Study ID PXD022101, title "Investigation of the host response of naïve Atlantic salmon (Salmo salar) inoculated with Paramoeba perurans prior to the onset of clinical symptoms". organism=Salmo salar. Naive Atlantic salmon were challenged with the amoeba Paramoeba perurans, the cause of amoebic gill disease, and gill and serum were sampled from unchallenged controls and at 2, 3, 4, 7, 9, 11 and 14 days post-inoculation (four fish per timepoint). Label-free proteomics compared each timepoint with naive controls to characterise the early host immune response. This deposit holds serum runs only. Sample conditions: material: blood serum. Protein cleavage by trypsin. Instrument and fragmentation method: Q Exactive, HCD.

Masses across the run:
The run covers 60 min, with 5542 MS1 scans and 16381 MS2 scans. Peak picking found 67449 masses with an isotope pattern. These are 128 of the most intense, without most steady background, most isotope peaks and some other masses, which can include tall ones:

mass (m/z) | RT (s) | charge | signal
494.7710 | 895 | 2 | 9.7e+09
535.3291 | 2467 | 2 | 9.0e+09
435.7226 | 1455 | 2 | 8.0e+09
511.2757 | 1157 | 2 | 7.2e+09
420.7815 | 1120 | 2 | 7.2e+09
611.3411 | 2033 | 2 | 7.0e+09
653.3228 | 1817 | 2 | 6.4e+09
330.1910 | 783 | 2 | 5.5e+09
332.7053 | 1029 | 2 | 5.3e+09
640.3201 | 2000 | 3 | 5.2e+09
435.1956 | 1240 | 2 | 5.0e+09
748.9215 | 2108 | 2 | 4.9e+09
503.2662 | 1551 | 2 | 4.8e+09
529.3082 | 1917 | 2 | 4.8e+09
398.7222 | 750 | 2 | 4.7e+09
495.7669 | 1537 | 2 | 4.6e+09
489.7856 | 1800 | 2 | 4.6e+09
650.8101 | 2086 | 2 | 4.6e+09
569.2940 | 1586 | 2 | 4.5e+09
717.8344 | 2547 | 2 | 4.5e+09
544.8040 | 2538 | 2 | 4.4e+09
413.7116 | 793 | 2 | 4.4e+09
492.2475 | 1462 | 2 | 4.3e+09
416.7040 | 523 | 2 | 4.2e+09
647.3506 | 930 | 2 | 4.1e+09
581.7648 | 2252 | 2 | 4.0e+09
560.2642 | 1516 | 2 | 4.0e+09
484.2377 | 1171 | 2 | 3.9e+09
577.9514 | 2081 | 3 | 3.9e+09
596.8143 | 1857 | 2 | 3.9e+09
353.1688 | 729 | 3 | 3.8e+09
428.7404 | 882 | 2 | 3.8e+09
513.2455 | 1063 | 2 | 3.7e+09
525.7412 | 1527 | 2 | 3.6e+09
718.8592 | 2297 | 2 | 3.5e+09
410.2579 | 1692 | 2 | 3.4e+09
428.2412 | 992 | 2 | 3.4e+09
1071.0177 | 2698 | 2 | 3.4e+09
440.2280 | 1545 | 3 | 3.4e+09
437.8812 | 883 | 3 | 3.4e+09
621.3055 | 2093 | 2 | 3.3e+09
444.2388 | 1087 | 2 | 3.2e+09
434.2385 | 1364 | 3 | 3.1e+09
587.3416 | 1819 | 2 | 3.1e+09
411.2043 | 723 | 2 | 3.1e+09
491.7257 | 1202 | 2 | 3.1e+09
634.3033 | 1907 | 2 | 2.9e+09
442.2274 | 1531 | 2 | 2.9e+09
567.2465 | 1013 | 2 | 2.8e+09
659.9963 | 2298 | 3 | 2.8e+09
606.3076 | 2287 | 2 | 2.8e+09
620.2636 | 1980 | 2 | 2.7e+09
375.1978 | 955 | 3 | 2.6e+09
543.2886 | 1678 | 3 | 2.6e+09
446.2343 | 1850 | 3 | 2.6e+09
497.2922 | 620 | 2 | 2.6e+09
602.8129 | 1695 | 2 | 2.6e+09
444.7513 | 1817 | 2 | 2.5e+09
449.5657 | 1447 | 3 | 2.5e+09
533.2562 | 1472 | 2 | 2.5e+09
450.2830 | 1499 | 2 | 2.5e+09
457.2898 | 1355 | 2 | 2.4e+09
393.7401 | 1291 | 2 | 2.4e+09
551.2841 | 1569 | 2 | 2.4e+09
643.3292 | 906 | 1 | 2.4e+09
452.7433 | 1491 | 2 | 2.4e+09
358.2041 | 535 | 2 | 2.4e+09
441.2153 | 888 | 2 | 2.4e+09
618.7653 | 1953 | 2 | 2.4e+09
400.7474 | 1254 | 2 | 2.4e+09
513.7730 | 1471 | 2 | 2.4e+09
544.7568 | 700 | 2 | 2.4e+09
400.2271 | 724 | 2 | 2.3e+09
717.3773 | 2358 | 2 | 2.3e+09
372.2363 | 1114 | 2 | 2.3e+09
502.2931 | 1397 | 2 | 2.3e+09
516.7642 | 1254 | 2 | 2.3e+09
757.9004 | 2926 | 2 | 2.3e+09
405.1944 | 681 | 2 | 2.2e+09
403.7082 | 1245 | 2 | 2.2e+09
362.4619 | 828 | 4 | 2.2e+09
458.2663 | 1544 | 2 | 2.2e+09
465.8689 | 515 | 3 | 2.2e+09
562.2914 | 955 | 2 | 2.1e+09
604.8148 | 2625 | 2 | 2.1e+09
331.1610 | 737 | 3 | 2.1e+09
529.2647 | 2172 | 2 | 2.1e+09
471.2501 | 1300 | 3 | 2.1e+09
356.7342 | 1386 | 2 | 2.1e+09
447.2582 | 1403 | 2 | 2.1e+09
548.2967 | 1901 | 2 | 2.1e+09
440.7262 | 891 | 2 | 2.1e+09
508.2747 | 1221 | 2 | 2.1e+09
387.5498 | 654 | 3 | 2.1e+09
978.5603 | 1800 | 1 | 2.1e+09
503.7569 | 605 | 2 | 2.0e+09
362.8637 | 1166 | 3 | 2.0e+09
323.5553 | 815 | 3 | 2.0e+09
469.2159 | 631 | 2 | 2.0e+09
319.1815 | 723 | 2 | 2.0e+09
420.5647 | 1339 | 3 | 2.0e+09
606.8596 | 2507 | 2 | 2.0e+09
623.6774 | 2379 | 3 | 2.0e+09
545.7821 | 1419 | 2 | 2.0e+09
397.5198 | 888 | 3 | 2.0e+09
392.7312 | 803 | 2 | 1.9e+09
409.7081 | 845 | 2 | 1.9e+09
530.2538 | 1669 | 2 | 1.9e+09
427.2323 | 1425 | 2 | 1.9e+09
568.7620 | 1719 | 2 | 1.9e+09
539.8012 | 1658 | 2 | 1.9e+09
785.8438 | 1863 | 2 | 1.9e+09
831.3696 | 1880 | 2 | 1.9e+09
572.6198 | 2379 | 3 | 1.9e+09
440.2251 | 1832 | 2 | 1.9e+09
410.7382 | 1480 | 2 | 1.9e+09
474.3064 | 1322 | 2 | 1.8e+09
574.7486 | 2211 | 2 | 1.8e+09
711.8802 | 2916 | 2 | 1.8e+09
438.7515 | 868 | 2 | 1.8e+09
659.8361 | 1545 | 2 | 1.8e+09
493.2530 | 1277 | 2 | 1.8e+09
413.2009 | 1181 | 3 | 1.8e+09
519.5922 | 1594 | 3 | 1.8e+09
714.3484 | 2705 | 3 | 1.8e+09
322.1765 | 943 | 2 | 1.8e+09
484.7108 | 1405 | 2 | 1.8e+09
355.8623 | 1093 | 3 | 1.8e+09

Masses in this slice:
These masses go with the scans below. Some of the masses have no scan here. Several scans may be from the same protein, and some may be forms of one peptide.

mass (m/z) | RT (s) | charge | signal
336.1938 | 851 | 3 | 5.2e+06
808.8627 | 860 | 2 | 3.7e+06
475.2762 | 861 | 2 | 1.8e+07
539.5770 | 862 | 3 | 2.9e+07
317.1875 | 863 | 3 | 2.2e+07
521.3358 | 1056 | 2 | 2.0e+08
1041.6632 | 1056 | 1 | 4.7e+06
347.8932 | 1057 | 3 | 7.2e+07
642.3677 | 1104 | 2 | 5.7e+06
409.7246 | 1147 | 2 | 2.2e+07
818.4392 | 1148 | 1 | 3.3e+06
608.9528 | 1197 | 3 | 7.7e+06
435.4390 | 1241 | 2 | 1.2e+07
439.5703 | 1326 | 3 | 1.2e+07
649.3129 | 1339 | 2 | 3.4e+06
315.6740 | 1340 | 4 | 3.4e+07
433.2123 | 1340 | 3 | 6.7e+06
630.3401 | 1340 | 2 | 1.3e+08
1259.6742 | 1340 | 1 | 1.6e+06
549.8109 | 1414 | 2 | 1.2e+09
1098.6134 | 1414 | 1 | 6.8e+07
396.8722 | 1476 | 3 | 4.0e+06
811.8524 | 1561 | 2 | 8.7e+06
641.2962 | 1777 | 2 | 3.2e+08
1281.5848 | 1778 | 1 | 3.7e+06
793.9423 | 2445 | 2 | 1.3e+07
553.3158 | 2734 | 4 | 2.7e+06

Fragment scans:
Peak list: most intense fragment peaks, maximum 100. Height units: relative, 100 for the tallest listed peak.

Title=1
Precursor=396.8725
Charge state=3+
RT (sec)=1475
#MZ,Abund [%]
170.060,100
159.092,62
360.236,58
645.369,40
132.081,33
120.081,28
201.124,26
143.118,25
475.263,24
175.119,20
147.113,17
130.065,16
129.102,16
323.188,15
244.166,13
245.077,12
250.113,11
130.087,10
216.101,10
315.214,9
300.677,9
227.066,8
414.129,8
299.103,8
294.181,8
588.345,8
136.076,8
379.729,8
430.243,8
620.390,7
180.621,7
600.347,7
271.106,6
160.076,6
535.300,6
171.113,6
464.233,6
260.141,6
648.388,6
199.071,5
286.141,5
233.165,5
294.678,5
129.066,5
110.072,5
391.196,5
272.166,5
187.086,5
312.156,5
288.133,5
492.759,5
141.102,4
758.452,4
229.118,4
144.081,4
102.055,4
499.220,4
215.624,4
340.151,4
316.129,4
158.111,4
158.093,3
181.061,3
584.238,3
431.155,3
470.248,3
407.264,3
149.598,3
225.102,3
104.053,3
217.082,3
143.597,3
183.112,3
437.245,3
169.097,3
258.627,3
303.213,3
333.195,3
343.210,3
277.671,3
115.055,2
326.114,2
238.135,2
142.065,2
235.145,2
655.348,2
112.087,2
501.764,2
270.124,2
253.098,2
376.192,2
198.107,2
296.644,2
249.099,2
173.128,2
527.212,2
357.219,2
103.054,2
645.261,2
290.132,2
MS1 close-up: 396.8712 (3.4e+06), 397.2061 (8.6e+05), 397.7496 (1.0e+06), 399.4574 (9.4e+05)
Sequence: WEDIGLDK[+57.0215]R
Confidence: 0.90
Also possible: none
From: Complement C3 (LOC106595495, A0A1S3QRL5)
Peak assignments: 102.055 = imm(E); 112.087 = imm(R-17); 158.093 = y1-17; 159.092 = imm(W); 175.119 = y1; 180.621 = y2(2+); 238.135 = y3(2+); 286.141 = internal-DIG; 288.133 = a2; 294.678 = y4(2+); 316.129 = b2; 323.188 = y5(2+); 343.210 = y2-17; 360.236 = y2; 379.729 = y6(2+); 391.196 = parent-17(3+); 431.155 = b3; 437.245 = y7(2+); 475.263 = y3; 492.759 = y8-18(2+); 501.764 = y8(2+); 588.345 = y4; 645.369 = y5; 758.452 = y6

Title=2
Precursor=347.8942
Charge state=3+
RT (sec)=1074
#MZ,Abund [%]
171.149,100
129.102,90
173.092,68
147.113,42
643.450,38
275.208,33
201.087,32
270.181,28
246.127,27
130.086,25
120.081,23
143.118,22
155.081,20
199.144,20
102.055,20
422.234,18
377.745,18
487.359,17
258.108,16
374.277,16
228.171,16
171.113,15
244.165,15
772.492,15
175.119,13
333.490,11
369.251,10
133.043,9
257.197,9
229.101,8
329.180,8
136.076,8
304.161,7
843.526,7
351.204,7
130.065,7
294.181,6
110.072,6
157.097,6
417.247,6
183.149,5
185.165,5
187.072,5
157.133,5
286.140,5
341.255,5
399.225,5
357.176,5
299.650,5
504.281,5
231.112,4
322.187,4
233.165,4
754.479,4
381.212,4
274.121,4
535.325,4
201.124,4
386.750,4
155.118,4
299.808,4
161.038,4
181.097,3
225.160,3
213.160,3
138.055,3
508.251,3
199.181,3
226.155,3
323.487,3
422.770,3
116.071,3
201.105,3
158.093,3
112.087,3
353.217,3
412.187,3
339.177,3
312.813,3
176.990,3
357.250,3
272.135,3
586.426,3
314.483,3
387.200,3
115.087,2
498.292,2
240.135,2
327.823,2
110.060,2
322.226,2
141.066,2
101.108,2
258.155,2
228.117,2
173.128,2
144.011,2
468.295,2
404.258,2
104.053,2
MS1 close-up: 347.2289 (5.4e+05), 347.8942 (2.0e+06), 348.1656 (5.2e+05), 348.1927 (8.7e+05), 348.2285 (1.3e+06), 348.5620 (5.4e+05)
Sequence: VVAEGVLVKK
Confidence: 0.99
Also possible: none
From: Complement C3 (LOC106595495, A0A1S3QRL5)
Peak assignments: 101.108 = imm(K); 102.055 = imm(E); 129.102 = y1-18; 130.086 = y1-17; 147.113 = y1; 171.149 = a2; 199.144 = b2; 257.197 = y2-18; 258.108 = internal-AEG; 270.181 = b3; 275.208 = y2; 286.140 = internal-EGV; 322.226 = y6(2+); 341.255 = internal-LVK; 357.176 = internal-VAEG; 357.250 = y3-17; 369.251 = internal-GVLV; 374.277 = y3; 377.745 = y7-18(2+); 381.212 = b4-18; 386.750 = y7(2+); 399.225 = b4; 487.359 = y4; 586.426 = y5; 643.450 = y6; 754.479 = y7-18; 772.492 = y7; 843.526 = y8

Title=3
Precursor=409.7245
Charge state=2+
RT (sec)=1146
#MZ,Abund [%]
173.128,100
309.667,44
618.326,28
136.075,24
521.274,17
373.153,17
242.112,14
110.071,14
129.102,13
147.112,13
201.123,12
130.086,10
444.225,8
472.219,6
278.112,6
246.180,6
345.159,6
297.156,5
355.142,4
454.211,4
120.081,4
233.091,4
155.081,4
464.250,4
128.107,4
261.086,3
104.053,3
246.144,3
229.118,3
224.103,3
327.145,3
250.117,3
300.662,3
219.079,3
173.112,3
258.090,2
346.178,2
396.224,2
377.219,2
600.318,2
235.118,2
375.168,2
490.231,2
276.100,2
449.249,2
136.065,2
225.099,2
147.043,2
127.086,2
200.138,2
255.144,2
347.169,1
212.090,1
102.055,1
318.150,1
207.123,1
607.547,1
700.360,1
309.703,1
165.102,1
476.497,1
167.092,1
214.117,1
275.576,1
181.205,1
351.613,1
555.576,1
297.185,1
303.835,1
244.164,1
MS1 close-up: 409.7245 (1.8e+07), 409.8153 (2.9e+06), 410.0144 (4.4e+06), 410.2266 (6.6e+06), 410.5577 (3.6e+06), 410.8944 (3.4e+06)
Sequence: SLPGSMVK
Confidence: 0.99
Also possible: none
From: Complement C3 (LOC106595495, A0A1S3QRL5)
Peak assignments: 104.053 = imm(M); 127.086 = internal-PG-28; 129.102 = y1-18; 130.086 = y1-17; 147.112 = y1; 155.081 = internal-PG; 173.128 = a2; 201.123 = b2; 219.079 = internal-SM; 224.103 = internal-PGS-18; 242.112 = internal-PGS; 246.180 = y2; 258.090 = internal-GSM-18; 276.100 = internal-GSM; 300.662 = y6-18(2+); 309.667 = y6(2+); 373.153 = internal-PGSM; 375.168 = internal-GSMV; 377.219 = y3; 464.250 = y4; 472.219 = internal-PGSMV; 521.274 = y5; 600.318 = y6-18; 618.326 = y6

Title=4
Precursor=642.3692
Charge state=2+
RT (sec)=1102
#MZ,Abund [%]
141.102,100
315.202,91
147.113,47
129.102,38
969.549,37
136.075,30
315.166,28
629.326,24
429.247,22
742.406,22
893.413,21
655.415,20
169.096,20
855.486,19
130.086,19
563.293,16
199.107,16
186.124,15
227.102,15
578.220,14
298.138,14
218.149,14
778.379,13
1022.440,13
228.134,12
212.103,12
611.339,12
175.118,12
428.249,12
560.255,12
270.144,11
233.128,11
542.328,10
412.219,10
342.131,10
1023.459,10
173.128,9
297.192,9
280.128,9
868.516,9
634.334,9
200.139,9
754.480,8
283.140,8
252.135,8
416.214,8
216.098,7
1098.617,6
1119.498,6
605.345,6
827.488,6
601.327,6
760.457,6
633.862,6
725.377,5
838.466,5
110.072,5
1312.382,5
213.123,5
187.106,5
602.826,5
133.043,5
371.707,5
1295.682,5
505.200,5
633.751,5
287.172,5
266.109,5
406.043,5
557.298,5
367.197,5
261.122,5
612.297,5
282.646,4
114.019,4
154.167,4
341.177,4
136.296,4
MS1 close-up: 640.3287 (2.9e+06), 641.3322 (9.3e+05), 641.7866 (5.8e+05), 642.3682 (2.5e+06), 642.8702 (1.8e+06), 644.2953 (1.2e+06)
Sequence: K[+57.0215]ETNVLLNPAK
Confidence: 0.75
Also possible: [+57.0215]-KETNVLLNPAK (0.15)
From: Complement C3 (LOC106595495, A0A1S3QRL5)
Peak assignments for the leading candidate: 129.102 = y1-18; 130.086 = y1-17; 141.102 = internal-PA-28; 147.113 = y1; 169.096 = internal-PA; 200.139 = y2-18; 212.103 = internal-NP; 216.098 = internal-TN; 218.149 = y2; 228.134 = internal-LN; 283.140 = internal-NPA; 287.172 = a2; 297.192 = y3-18; 298.138 = b2-17; 315.166 = b2; 315.202 = y3; 371.707 = b6(2+); 412.219 = y4-17; 416.214 = b3; 428.249 = b7(2+); 429.247 = y4; 542.328 = y5; 601.327 = a5; 612.297 = b5-17; 629.326 = b5; 633.862 = parent-17(2+); 655.415 = y6; 725.377 = b6-17; 742.406 = b6; 754.480 = y7; 838.466 = b7-17; 855.486 = b7; 868.516 = y8; 969.549 = b8; 1098.617 = y10

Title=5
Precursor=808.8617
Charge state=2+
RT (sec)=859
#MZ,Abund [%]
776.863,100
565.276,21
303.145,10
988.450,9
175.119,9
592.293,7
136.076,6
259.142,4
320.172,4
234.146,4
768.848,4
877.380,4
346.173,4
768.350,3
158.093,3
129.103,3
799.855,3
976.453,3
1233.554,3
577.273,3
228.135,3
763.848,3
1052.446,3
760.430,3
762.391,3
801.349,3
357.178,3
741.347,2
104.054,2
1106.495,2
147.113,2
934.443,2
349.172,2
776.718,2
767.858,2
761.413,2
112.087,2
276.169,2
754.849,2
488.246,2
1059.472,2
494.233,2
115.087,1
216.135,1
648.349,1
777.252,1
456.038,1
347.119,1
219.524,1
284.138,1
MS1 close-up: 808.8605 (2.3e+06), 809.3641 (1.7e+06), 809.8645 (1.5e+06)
Sequence: YRQEVNM[+15.9949]DAMSTR
Confidence: 0.99
Also possible: none
From: Complement C3 (LOC106595495, A0A1S3QRL5)
Peak assignments: 104.054 = imm(M); 112.087 = imm(R-17); 136.076 = imm(Y); 158.093 = y1-17; 175.119 = y1; 259.142 = y2-17; 276.169 = y2; 303.145 = b2-17; 320.172 = b2; 346.173 = y3-17; 357.178 = internal-QEV; 565.276 = y5; 577.273 = b4; 776.863 = parent-64(2+); 799.855 = parent-18(2+); 877.380 = y8-64; 976.453 = y9-64; 988.450 = b8-64; 1052.446 = b8; 1233.554 = y11-64

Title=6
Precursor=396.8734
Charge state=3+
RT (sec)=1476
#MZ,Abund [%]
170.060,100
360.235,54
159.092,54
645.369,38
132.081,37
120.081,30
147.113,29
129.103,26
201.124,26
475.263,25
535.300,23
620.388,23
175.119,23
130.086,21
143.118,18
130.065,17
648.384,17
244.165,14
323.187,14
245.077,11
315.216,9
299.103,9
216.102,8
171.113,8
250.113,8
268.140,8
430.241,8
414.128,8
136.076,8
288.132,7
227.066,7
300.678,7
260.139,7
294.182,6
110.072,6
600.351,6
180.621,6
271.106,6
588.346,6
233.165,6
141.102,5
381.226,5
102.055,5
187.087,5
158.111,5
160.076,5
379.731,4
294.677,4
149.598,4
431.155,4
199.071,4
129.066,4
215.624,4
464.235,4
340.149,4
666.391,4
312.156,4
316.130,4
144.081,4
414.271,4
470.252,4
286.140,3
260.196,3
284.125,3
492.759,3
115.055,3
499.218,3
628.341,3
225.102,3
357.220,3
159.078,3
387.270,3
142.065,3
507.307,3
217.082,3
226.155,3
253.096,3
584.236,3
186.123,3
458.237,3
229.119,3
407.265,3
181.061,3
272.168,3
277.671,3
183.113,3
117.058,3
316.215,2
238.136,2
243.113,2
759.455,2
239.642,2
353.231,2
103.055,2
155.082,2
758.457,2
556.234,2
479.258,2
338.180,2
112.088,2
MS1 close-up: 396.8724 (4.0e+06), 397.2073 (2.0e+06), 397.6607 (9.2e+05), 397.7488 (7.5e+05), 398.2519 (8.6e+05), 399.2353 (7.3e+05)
The same precursor as scan 1 and at about the same time. Shared peaks include scan 1's y3, y3(2+), y4, y4(2+), y5, y5(2+), y6 and y6(2+).
Sequence: WEDIGLDK[+57.0215]R
Confidence: 0.90
Also possible: none
From: Complement C3 (LOC106595495, A0A1S3QRL5)
Peak assignments: 102.055 = imm(E); 112.088 = imm(R-17); 159.092 = imm(W); 175.119 = y1; 180.621 = y2(2+); 238.136 = y3(2+); 286.140 = internal-DIG; 288.132 = a2; 294.677 = y4(2+); 316.130 = b2; 323.187 = y5(2+); 360.235 = y2; 379.731 = y6(2+); 431.155 = b3; 458.237 = y3-17; 475.263 = y3; 492.759 = y8-18(2+); 588.346 = y4; 628.341 = y5-17; 645.369 = y5; 758.457 = y6

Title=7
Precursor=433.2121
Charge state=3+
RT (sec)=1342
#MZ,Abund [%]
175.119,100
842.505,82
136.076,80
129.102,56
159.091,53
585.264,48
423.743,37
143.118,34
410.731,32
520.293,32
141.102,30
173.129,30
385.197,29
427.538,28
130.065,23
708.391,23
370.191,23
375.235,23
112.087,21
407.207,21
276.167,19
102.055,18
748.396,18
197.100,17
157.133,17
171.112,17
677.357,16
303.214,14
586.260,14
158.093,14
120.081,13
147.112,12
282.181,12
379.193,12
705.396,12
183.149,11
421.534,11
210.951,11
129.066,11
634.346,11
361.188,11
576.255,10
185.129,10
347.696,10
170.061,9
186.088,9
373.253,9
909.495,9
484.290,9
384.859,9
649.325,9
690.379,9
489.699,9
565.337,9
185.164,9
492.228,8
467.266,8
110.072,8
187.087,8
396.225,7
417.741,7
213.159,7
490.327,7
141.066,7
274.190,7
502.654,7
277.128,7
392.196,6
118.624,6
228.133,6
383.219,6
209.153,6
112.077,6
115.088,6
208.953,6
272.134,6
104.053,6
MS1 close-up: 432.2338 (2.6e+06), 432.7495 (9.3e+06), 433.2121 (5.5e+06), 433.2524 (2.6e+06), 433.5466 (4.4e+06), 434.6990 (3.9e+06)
Sequence: KWEDIGLDKR, carrying a calcium ion in place of two protons (+37.947 Da) at an undetermined site
Confidence: 0.90
Also possible: none
From: Complement C3 (LOC106595495, A0A1S3QRL5)
Peak assignments: 102.055 = imm(E); 112.087 = imm(R-17); 158.093 = b2(2+); 159.091 = imm(W); 175.119 = y1; 303.214 = y2; 361.188 = y6-18(2+); 370.191 = y6(2+); 427.538 = parent-17(3+); 489.699 = b8-17(2+); 492.228 = y8(2+); 576.255 = y9-18(2+); 585.264 = y9(2+)

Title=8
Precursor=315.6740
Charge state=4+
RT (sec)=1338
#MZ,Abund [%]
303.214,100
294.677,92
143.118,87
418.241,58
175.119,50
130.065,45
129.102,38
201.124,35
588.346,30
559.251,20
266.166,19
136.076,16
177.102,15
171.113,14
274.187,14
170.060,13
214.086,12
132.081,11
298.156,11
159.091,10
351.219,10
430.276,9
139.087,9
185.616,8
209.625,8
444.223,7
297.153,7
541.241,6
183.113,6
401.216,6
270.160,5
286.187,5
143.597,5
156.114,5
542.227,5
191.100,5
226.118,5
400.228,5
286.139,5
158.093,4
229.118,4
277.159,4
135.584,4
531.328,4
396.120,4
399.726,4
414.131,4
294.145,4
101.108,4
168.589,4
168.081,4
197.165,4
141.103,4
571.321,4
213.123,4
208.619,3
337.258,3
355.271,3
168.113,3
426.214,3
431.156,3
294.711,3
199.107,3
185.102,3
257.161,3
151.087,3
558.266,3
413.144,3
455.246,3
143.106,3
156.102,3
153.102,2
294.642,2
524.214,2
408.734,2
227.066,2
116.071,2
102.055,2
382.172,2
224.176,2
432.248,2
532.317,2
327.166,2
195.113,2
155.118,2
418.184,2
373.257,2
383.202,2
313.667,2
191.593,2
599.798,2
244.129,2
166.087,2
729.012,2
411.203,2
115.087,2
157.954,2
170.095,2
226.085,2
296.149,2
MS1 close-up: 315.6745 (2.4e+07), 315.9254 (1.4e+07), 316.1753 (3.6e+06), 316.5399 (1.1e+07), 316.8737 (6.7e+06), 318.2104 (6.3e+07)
Relative to scan 7, this peptide measures about 37.95 Da lighter. Shared peaks include scan 7's b2(2+), y1 and y2. Shifted by that mass, divided by the ion's charge: that scan's y6(2+) to 351.219.
Sequence: KWEDIGLDKR
Confidence: 0.99
Also possible: none
From: Complement C3 (LOC106595495, A0A1S3QRL5)
Peak assignments: 101.108 = a1; 102.055 = imm(E); 143.118 = internal-IG-28; 143.597 = y2-17(2+); 158.093 = b2(2+); 159.091 = imm(W); 171.113 = internal-IG; 175.119 = y1; 201.124 = internal-DI-28; 209.625 = y3(2+); 229.118 = internal-DI; 244.129 = internal-DK; 257.161 = y4-18(2+); 266.166 = y4(2+); 286.139 = internal-DIG; 286.187 = y2-17; 294.677 = y5(2+); 298.156 = b2-17; 303.214 = y2; 351.219 = y6(2+); 399.726 = y7-18(2+); 400.228 = y3-18; 401.216 = y3-17; 408.734 = y7(2+); 413.144 = internal-WED-18; 418.241 = y3; 426.214 = b3-18; 431.156 = internal-WED; 444.223 = b3; 531.328 = y4; 541.241 = b4-18; 542.227 = b4-17; 559.251 = b4; 571.321 = y5-17; 588.346 = y5

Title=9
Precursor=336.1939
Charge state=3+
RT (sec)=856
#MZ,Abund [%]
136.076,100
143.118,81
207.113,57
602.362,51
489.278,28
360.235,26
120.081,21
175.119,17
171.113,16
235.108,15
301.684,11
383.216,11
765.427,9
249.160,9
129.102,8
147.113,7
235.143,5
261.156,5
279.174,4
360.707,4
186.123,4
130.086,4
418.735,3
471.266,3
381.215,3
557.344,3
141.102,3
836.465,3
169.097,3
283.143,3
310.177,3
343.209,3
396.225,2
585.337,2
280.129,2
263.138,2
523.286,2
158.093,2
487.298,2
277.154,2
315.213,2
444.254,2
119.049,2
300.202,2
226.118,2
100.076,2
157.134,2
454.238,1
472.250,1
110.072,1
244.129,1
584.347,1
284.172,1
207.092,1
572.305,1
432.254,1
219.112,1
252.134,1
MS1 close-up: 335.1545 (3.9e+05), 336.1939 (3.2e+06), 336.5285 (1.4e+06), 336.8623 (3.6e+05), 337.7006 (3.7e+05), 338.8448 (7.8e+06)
Sequence: AVAYLEK[+57.0215]R
Confidence: 0.75
Also possible: none
From: Complement C3 (LOC106595495, A0A1S3QRL5), if the peptide is right
Peak assignments: 136.076 = imm(Y); 143.118 = a2; 158.093 = y1-17; 171.113 = b2; 175.119 = y1; 207.113 = internal-AY-28; 235.108 = internal-AY; 249.160 = internal-YL-28; 277.154 = internal-YL; 301.684 = y4(2+); 343.209 = y2-17; 360.235 = y2; 383.216 = y5(2+); 418.735 = y6(2+); 471.266 = y3-18; 472.250 = y3-17; 489.278 = y3; 584.347 = y4-18; 585.337 = y4-17; 602.362 = y4; 765.427 = y5; 836.465 = y6

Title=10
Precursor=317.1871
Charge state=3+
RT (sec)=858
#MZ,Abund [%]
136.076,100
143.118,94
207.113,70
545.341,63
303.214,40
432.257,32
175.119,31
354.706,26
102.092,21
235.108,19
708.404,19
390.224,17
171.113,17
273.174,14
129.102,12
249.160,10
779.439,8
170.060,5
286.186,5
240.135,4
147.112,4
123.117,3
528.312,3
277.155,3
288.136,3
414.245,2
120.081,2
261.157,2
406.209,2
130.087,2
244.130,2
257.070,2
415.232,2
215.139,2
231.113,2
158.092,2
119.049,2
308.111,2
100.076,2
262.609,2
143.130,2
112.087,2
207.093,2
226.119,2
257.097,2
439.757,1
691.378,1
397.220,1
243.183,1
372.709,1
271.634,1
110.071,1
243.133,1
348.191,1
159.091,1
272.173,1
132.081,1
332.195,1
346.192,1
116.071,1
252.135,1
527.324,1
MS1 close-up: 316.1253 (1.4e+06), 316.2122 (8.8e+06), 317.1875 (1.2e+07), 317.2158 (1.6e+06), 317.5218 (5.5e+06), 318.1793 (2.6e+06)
Sequence: AVAYLEKR
Confidence: 0.99
Also possible: none
From: Complement C3 (LOC106595495, A0A1S3QRL5)
Peak assignments: 112.087 = imm(R-17); 136.076 = imm(Y); 143.118 = a2; 158.092 = y1-17; 171.113 = b2; 175.119 = y1; 207.113 = internal-AY-28; 215.139 = internal-LE-28; 235.108 = internal-AY; 243.133 = internal-LE; 249.160 = internal-YL-28; 273.174 = y4(2+); 277.155 = internal-YL; 286.186 = y2-17; 303.214 = y2; 346.192 = y5-17(2+); 348.191 = internal-AYL; 354.706 = y5(2+); 390.224 = y6(2+); 414.245 = y3-18; 415.232 = y3-17; 432.257 = y3; 439.757 = y7(2+); 528.312 = y4-17; 545.341 = y4; 691.378 = y5-17; 708.404 = y5; 779.439 = y6

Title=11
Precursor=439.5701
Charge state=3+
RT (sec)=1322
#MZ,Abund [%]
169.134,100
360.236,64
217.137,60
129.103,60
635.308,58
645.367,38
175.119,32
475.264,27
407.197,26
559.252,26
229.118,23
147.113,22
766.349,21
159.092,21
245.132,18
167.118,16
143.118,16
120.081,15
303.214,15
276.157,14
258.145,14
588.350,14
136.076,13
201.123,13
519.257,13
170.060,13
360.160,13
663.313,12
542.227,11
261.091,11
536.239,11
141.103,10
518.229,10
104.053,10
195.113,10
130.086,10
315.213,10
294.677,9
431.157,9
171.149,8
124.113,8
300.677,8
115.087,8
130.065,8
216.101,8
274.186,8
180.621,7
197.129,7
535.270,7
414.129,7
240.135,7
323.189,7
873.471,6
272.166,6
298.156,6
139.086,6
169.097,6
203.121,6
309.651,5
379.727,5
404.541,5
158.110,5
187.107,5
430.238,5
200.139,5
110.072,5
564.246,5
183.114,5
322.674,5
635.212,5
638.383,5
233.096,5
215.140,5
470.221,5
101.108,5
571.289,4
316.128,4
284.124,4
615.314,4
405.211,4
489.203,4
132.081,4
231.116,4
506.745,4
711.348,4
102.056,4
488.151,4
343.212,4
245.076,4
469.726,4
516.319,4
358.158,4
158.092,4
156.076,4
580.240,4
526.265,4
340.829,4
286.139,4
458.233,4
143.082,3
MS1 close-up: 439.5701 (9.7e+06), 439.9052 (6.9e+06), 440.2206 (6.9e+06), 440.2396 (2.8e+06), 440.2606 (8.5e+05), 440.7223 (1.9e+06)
Compared with scan 8, the neutral mass is about 57.02 Da heavier. Shared peaks include that scan's b2(2+), b4 and y1. Shifted by that mass, divided by the ion's charge: that scan's y2 to 360.236, y3 to 475.264, y4 to 588.350, y4(2+) to 294.677, y5 to 645.367.
Sequence: KWEDIGLDK[+57.0215]R
Confidence: 0.90
Also possible: none
From: Complement C3 (LOC106595495, A0A1S3QRL5)
Peak assignments: 101.108 = a1; 102.056 = imm(E); 158.092 = b2(2+); 159.092 = imm(W); 175.119 = y1; 180.621 = y2(2+); 286.139 = internal-DIG; 294.677 = y4(2+); 298.156 = b2-17; 323.189 = y5(2+); 343.212 = y2-17; 358.158 = internal-EDI; 360.236 = y2; 379.727 = y6(2+); 431.157 = internal-WED; 458.233 = y3-17; 475.264 = y3; 542.227 = b4-17; 559.252 = b4; 588.350 = y4; 645.367 = y5; 711.348 = b6-18; 873.471 = y7

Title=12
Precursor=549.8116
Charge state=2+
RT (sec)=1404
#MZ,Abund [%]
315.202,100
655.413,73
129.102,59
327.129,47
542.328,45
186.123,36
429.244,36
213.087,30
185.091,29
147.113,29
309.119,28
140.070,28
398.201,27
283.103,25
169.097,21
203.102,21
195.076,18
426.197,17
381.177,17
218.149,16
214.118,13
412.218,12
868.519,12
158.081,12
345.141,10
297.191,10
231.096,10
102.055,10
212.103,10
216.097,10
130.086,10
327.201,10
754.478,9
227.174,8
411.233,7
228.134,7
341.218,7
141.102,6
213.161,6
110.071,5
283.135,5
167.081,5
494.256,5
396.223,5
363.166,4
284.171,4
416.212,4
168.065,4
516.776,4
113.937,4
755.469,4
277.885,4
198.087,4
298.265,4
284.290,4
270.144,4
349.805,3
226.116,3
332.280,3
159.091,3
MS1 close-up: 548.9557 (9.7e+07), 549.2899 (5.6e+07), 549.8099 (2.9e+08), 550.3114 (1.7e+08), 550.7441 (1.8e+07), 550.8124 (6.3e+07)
Sequence: ETNVLLNPAK
Confidence: 0.99
Also possible: none
From: Complement C3 (LOC106595495, A0A1S3QRL5)
Peak assignments: 102.055 = a1; 129.102 = y1-18; 130.086 = y1-17; 141.102 = internal-PA-28; 147.113 = y1; 169.097 = internal-PA; 186.123 = internal-NV-28; 198.087 = internal-TN-18; 203.102 = a2; 212.103 = internal-NP; 213.087 = b2-18; 213.161 = internal-VL; 214.118 = internal-NV; 216.097 = internal-TN; 218.149 = y2; 227.174 = internal-LL; 228.134 = internal-LN; 231.096 = b2; 297.191 = y3-18; 315.202 = y3; 327.129 = b3-18; 327.201 = internal-NVL; 341.218 = internal-LLN; 345.141 = b3; 396.223 = internal-LNPA; 411.233 = y4-18; 412.218 = y4-17; 426.197 = b4-18; 429.244 = y4; 542.328 = y5; 655.413 = y6; 754.478 = y7; 868.519 = y8

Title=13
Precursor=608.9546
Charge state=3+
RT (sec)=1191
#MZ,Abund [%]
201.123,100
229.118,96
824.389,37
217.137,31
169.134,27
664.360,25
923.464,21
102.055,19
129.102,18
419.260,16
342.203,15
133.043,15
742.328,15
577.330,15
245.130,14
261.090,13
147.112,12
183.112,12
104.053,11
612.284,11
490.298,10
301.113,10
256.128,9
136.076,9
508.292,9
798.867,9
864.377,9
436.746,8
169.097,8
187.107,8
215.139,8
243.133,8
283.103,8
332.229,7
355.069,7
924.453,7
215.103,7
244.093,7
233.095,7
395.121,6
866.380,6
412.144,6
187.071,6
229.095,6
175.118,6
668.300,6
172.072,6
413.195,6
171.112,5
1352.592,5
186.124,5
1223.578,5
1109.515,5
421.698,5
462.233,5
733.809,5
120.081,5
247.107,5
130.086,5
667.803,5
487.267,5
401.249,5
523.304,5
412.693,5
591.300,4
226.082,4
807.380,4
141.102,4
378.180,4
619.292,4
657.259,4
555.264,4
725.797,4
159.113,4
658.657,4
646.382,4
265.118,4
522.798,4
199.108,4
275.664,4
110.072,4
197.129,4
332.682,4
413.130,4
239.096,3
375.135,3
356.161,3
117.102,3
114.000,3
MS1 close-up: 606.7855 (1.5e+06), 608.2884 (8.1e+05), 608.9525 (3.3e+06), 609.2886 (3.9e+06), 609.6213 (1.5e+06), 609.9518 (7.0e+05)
Sequence: VELMENGEVC[+57.0215]SSASK[+57.0215]K
Confidence: 0.90
Also possible: none
From: Complement C3 (LOC106595495, A0A1S3QRL5)
Peak assignments: 102.055 = imm(E); 104.053 = imm(M); 129.102 = y1-18; 130.086 = y1-17; 133.043 = imm(C(cam)); 147.112 = y1; 172.072 = internal-NG; 187.071 = internal-GE; 201.123 = a2; 215.139 = internal-EL-28; 217.137 = internal-LM-28; 226.082 = internal-EN-18; 229.118 = b2; 233.095 = internal-ME-28; 243.133 = internal-EL; 244.093 = internal-EN; 245.130 = internal-LM; 261.090 = internal-ME; 283.103 = internal-ENG-18; 301.113 = internal-ENG; 332.229 = y2; 332.682 = y6(2+); 342.203 = b3; 375.135 = internal-MEN; 401.249 = y3-18; 412.693 = y7(2+); 419.260 = y3; 462.233 = y8(2+); 490.298 = y4; 555.264 = y10(2+); 577.330 = y5; 612.284 = y11(2+); 664.360 = y6; 667.803 = y12-18(2+); 668.300 = y12-17(2+); 733.809 = y13-17(2+); 742.328 = y13(2+); 798.867 = y14(2+); 824.389 = y7; 923.464 = y8; 1109.515 = y10; 1223.578 = y11; 1352.592 = y12

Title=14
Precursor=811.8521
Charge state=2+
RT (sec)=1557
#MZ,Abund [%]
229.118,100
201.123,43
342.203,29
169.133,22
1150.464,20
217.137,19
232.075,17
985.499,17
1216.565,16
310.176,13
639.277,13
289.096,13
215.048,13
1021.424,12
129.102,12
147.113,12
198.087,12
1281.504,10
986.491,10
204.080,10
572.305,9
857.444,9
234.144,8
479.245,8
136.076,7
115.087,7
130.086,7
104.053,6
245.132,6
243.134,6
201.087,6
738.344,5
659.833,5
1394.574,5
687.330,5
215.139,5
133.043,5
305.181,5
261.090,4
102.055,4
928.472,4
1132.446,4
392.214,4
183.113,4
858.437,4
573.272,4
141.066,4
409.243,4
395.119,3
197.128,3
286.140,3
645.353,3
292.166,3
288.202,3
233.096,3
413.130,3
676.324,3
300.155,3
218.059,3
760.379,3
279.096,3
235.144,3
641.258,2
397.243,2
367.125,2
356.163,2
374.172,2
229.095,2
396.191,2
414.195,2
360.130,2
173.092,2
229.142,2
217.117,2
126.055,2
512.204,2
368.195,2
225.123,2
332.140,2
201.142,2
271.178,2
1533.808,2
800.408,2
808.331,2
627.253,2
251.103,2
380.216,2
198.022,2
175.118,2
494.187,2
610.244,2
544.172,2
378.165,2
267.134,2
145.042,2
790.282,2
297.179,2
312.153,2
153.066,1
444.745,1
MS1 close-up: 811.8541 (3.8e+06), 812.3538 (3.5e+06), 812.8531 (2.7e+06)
Relative to scan 13, the neutral mass is about 202.15 Da lighter. Recurring here: that scan's b2, b3 and y1. Shifted by that mass, divided by the ion's charge: scan 13's y11 to 1021.424 (y10 here), y12 to 1150.464 (y11 here), y13(2+) to 641.258 (y12(2+) here).
Sequence: VELMEN[-17.0265]GEVC[+57.0215]SSASK
Confidence: 0.70
Also possible: none
From: Complement C3 (LOC106595495, A0A1S3QRL5), if the peptide is right
Peak assignments: 102.055 = imm(E); 104.053 = imm(M); 129.102 = y1-18; 130.086 = y1-17; 133.043 = imm(C(cam)); 147.113 = y1; 201.123 = a2; 215.139 = internal-EL-28; 217.117 = y2-17; 217.137 = internal-LM-28; 225.123 = internal-EL-18; 229.118 = b2; 233.096 = internal-ME-28; 234.144 = y2; 243.134 = internal-EL; 245.132 = internal-LM; 261.090 = internal-ME; 286.140 = internal-GEV; 305.181 = y3; 342.203 = b3; 356.163 = internal-ELM-18; 374.172 = internal-ELM; 392.214 = y4; 413.130 = internal-EN[-17.0265]GE; 479.245 = y5; 639.277 = y6; 641.258 = y12(2+); 738.344 = y7; 1021.424 = y10; 1132.446 = y11-18; 1150.464 = y11; 1281.504 = y12

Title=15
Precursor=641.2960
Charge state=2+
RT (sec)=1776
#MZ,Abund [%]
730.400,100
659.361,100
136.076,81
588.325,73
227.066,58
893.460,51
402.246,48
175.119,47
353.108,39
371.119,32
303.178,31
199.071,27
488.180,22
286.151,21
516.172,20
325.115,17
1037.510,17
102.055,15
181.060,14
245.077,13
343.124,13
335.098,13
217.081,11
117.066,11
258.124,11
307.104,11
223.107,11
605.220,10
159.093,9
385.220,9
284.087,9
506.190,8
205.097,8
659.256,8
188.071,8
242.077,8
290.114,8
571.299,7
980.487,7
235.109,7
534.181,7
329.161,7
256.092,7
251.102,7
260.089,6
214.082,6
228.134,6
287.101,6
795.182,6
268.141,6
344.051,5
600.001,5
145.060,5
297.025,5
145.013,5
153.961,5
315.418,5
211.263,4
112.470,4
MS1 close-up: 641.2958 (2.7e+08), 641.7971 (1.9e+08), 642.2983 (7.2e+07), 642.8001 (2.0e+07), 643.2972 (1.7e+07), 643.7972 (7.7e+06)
Sequence: EDGSYAAWVQR
Confidence: 0.99
Also possible: none
From: Complement C3 (LOC106595495, A0A1S3QRL5)
Peak assignments: 102.055 = a1; 117.066 = internal-GS-28; 136.076 = imm(Y); 145.060 = internal-GS; 159.093 = imm(W); 175.119 = y1; 217.081 = a2; 223.107 = internal-SY-28; 227.066 = b2-18; 228.134 = internal-VQ; 235.109 = internal-YA; 242.077 = internal-DGS-18; 245.077 = b2; 251.102 = internal-SY; 258.124 = internal-AW; 260.089 = internal-DGS; 284.087 = b3-18; 286.151 = y2-17; 303.178 = y2; 329.161 = internal-AAW; 371.119 = b4-18; 385.220 = y3-17; 402.246 = y3; 534.181 = b5-18; 571.299 = y4-17; 588.325 = y4; 605.220 = b6-18; 659.361 = y5; 730.400 = y6; 893.460 = y7; 980.487 = y8; 1037.510 = y9

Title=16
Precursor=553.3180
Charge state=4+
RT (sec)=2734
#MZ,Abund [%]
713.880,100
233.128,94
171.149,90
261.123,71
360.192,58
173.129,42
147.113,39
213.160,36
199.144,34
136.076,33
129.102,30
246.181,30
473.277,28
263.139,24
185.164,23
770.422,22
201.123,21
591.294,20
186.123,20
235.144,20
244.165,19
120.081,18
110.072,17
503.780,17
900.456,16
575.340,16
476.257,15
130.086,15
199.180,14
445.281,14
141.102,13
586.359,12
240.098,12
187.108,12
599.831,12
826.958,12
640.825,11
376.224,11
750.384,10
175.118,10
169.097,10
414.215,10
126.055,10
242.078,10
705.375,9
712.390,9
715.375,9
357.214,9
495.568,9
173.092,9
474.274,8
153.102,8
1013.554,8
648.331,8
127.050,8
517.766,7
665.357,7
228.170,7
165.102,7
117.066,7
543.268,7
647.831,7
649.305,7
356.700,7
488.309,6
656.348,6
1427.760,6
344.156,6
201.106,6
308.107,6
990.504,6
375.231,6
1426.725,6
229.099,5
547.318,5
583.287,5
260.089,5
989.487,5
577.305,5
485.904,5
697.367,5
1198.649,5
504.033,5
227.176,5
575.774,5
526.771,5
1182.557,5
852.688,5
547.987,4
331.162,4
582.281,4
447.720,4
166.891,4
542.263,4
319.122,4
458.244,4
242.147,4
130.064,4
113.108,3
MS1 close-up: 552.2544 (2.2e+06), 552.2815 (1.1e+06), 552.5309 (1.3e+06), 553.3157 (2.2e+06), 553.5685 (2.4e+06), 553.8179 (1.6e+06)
Sequence: VVPYVIIPMK[+57.0215]LGMHSIEVK
Confidence: 0.90
Also possible: none
From: Complement C3 (LOC106595495, A0A1S3QRL5)
Peak assignments: 110.072 = imm(H); 129.102 = y1-18; 130.086 = y1-17; 136.076 = imm(Y); 147.113 = y1; 171.149 = a2; 199.144 = b2; 228.170 = y2-18; 246.181 = y2; 356.700 = y6(2+); 357.214 = y3-18; 360.192 = internal-VPY; 375.231 = y3; 376.224 = internal-YVI; 414.215 = internal-PMK[+57.0215]; 473.277 = internal-PYVI; 476.257 = y12(3+); 488.309 = y4; 503.780 = y17(4+); 504.033 = y17(4+) isotope; 575.340 = y5; 586.359 = internal-PYVII; 599.831 = y10(2+); 656.348 = y11-18(2+); 665.357 = y11(2+); 705.375 = y12-17(2+); 712.390 = y6; 713.880 = y12(2+); 770.422 = y13(2+); 826.958 = y14(2+); 900.456 = y8; 1013.554 = y9; 1198.649 = y10

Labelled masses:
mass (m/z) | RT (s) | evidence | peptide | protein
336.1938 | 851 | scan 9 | AVAYLEK[+57.0215]R (uncertain) | Complement C3 (A0A1S3QRL5), if the peptide is right
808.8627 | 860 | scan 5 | YRQEVNM[+15.9949]DAMSTR | Complement C3 (A0A1S3QRL5)
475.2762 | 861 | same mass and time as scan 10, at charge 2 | AVAYLEKR | Complement C3 (A0A1S3QRL5)
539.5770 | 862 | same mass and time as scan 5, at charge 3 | YRQEVNM[+15.9949]DAMSTR | Complement C3 (A0A1S3QRL5)
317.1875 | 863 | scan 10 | AVAYLEKR | Complement C3 (A0A1S3QRL5)
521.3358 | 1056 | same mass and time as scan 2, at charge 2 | VVAEGVLVKK | Complement C3 (A0A1S3QRL5)
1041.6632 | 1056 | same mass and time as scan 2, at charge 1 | VVAEGVLVKK | Complement C3 (A0A1S3QRL5)
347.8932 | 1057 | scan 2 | VVAEGVLVKK | Complement C3 (A0A1S3QRL5)
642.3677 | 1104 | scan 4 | K[+57.0215]ETNVLLNPAK (site uncertain) | Complement C3 (A0A1S3QRL5)
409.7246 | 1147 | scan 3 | SLPGSMVK | Complement C3 (A0A1S3QRL5)
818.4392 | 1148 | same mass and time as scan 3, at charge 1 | SLPGSMVK | Complement C3 (A0A1S3QRL5)
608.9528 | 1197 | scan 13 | VELMENGEVC[+57.0215]SSASK[+57.0215]K | Complement C3 (A0A1S3QRL5)
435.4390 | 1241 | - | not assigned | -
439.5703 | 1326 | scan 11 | KWEDIGLDK[+57.0215]R | Complement C3 (A0A1S3QRL5)
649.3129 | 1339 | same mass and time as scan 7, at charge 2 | KWEDIGLDKR with a calcium ion in place of two protons (+37.947 Da); the site is not settled | Complement C3 (A0A1S3QRL5)
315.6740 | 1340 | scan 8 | KWEDIGLDKR | Complement C3 (A0A1S3QRL5)
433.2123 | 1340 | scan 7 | KWEDIGLDKR with a calcium ion in place of two protons (+37.947 Da); the site is not settled | Complement C3 (A0A1S3QRL5)
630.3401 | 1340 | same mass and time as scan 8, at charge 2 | KWEDIGLDKR | Complement C3 (A0A1S3QRL5)
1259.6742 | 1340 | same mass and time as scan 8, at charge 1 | KWEDIGLDKR | Complement C3 (A0A1S3QRL5)
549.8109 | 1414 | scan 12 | ETNVLLNPAK | Complement C3 (A0A1S3QRL5)
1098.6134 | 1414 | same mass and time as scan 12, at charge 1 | ETNVLLNPAK | Complement C3 (A0A1S3QRL5)
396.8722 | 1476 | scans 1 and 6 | WEDIGLDK[+57.0215]R | Complement C3 (A0A1S3QRL5)
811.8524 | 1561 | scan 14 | VELMEN[-17.0265]GEVC[+57.0215]SSASK (uncertain) | Complement C3 (A0A1S3QRL5), if the peptide is right
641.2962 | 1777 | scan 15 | EDGSYAAWVQR | Complement C3 (A0A1S3QRL5)
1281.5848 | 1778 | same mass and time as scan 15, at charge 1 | EDGSYAAWVQR | Complement C3 (A0A1S3QRL5)
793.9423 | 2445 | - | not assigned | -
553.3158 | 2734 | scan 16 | VVPYVIIPMK[+57.0215]LGMHSIEVK | Complement C3 (A0A1S3QRL5)

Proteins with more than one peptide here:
- Scans 1, 2, 3, 4, 5, 6, 7, 8, 10, 11, 12, 13, 15 and 16: 11 peptides of Complement C3 (LOC106595495, A0A1S3QRL5). These scans cover residues 868-883, 886-917, 935-954, 1035-1044, 1064-1074 and 1165-1180 of its 1664 residues. Scans 9 and 14 may belong here too.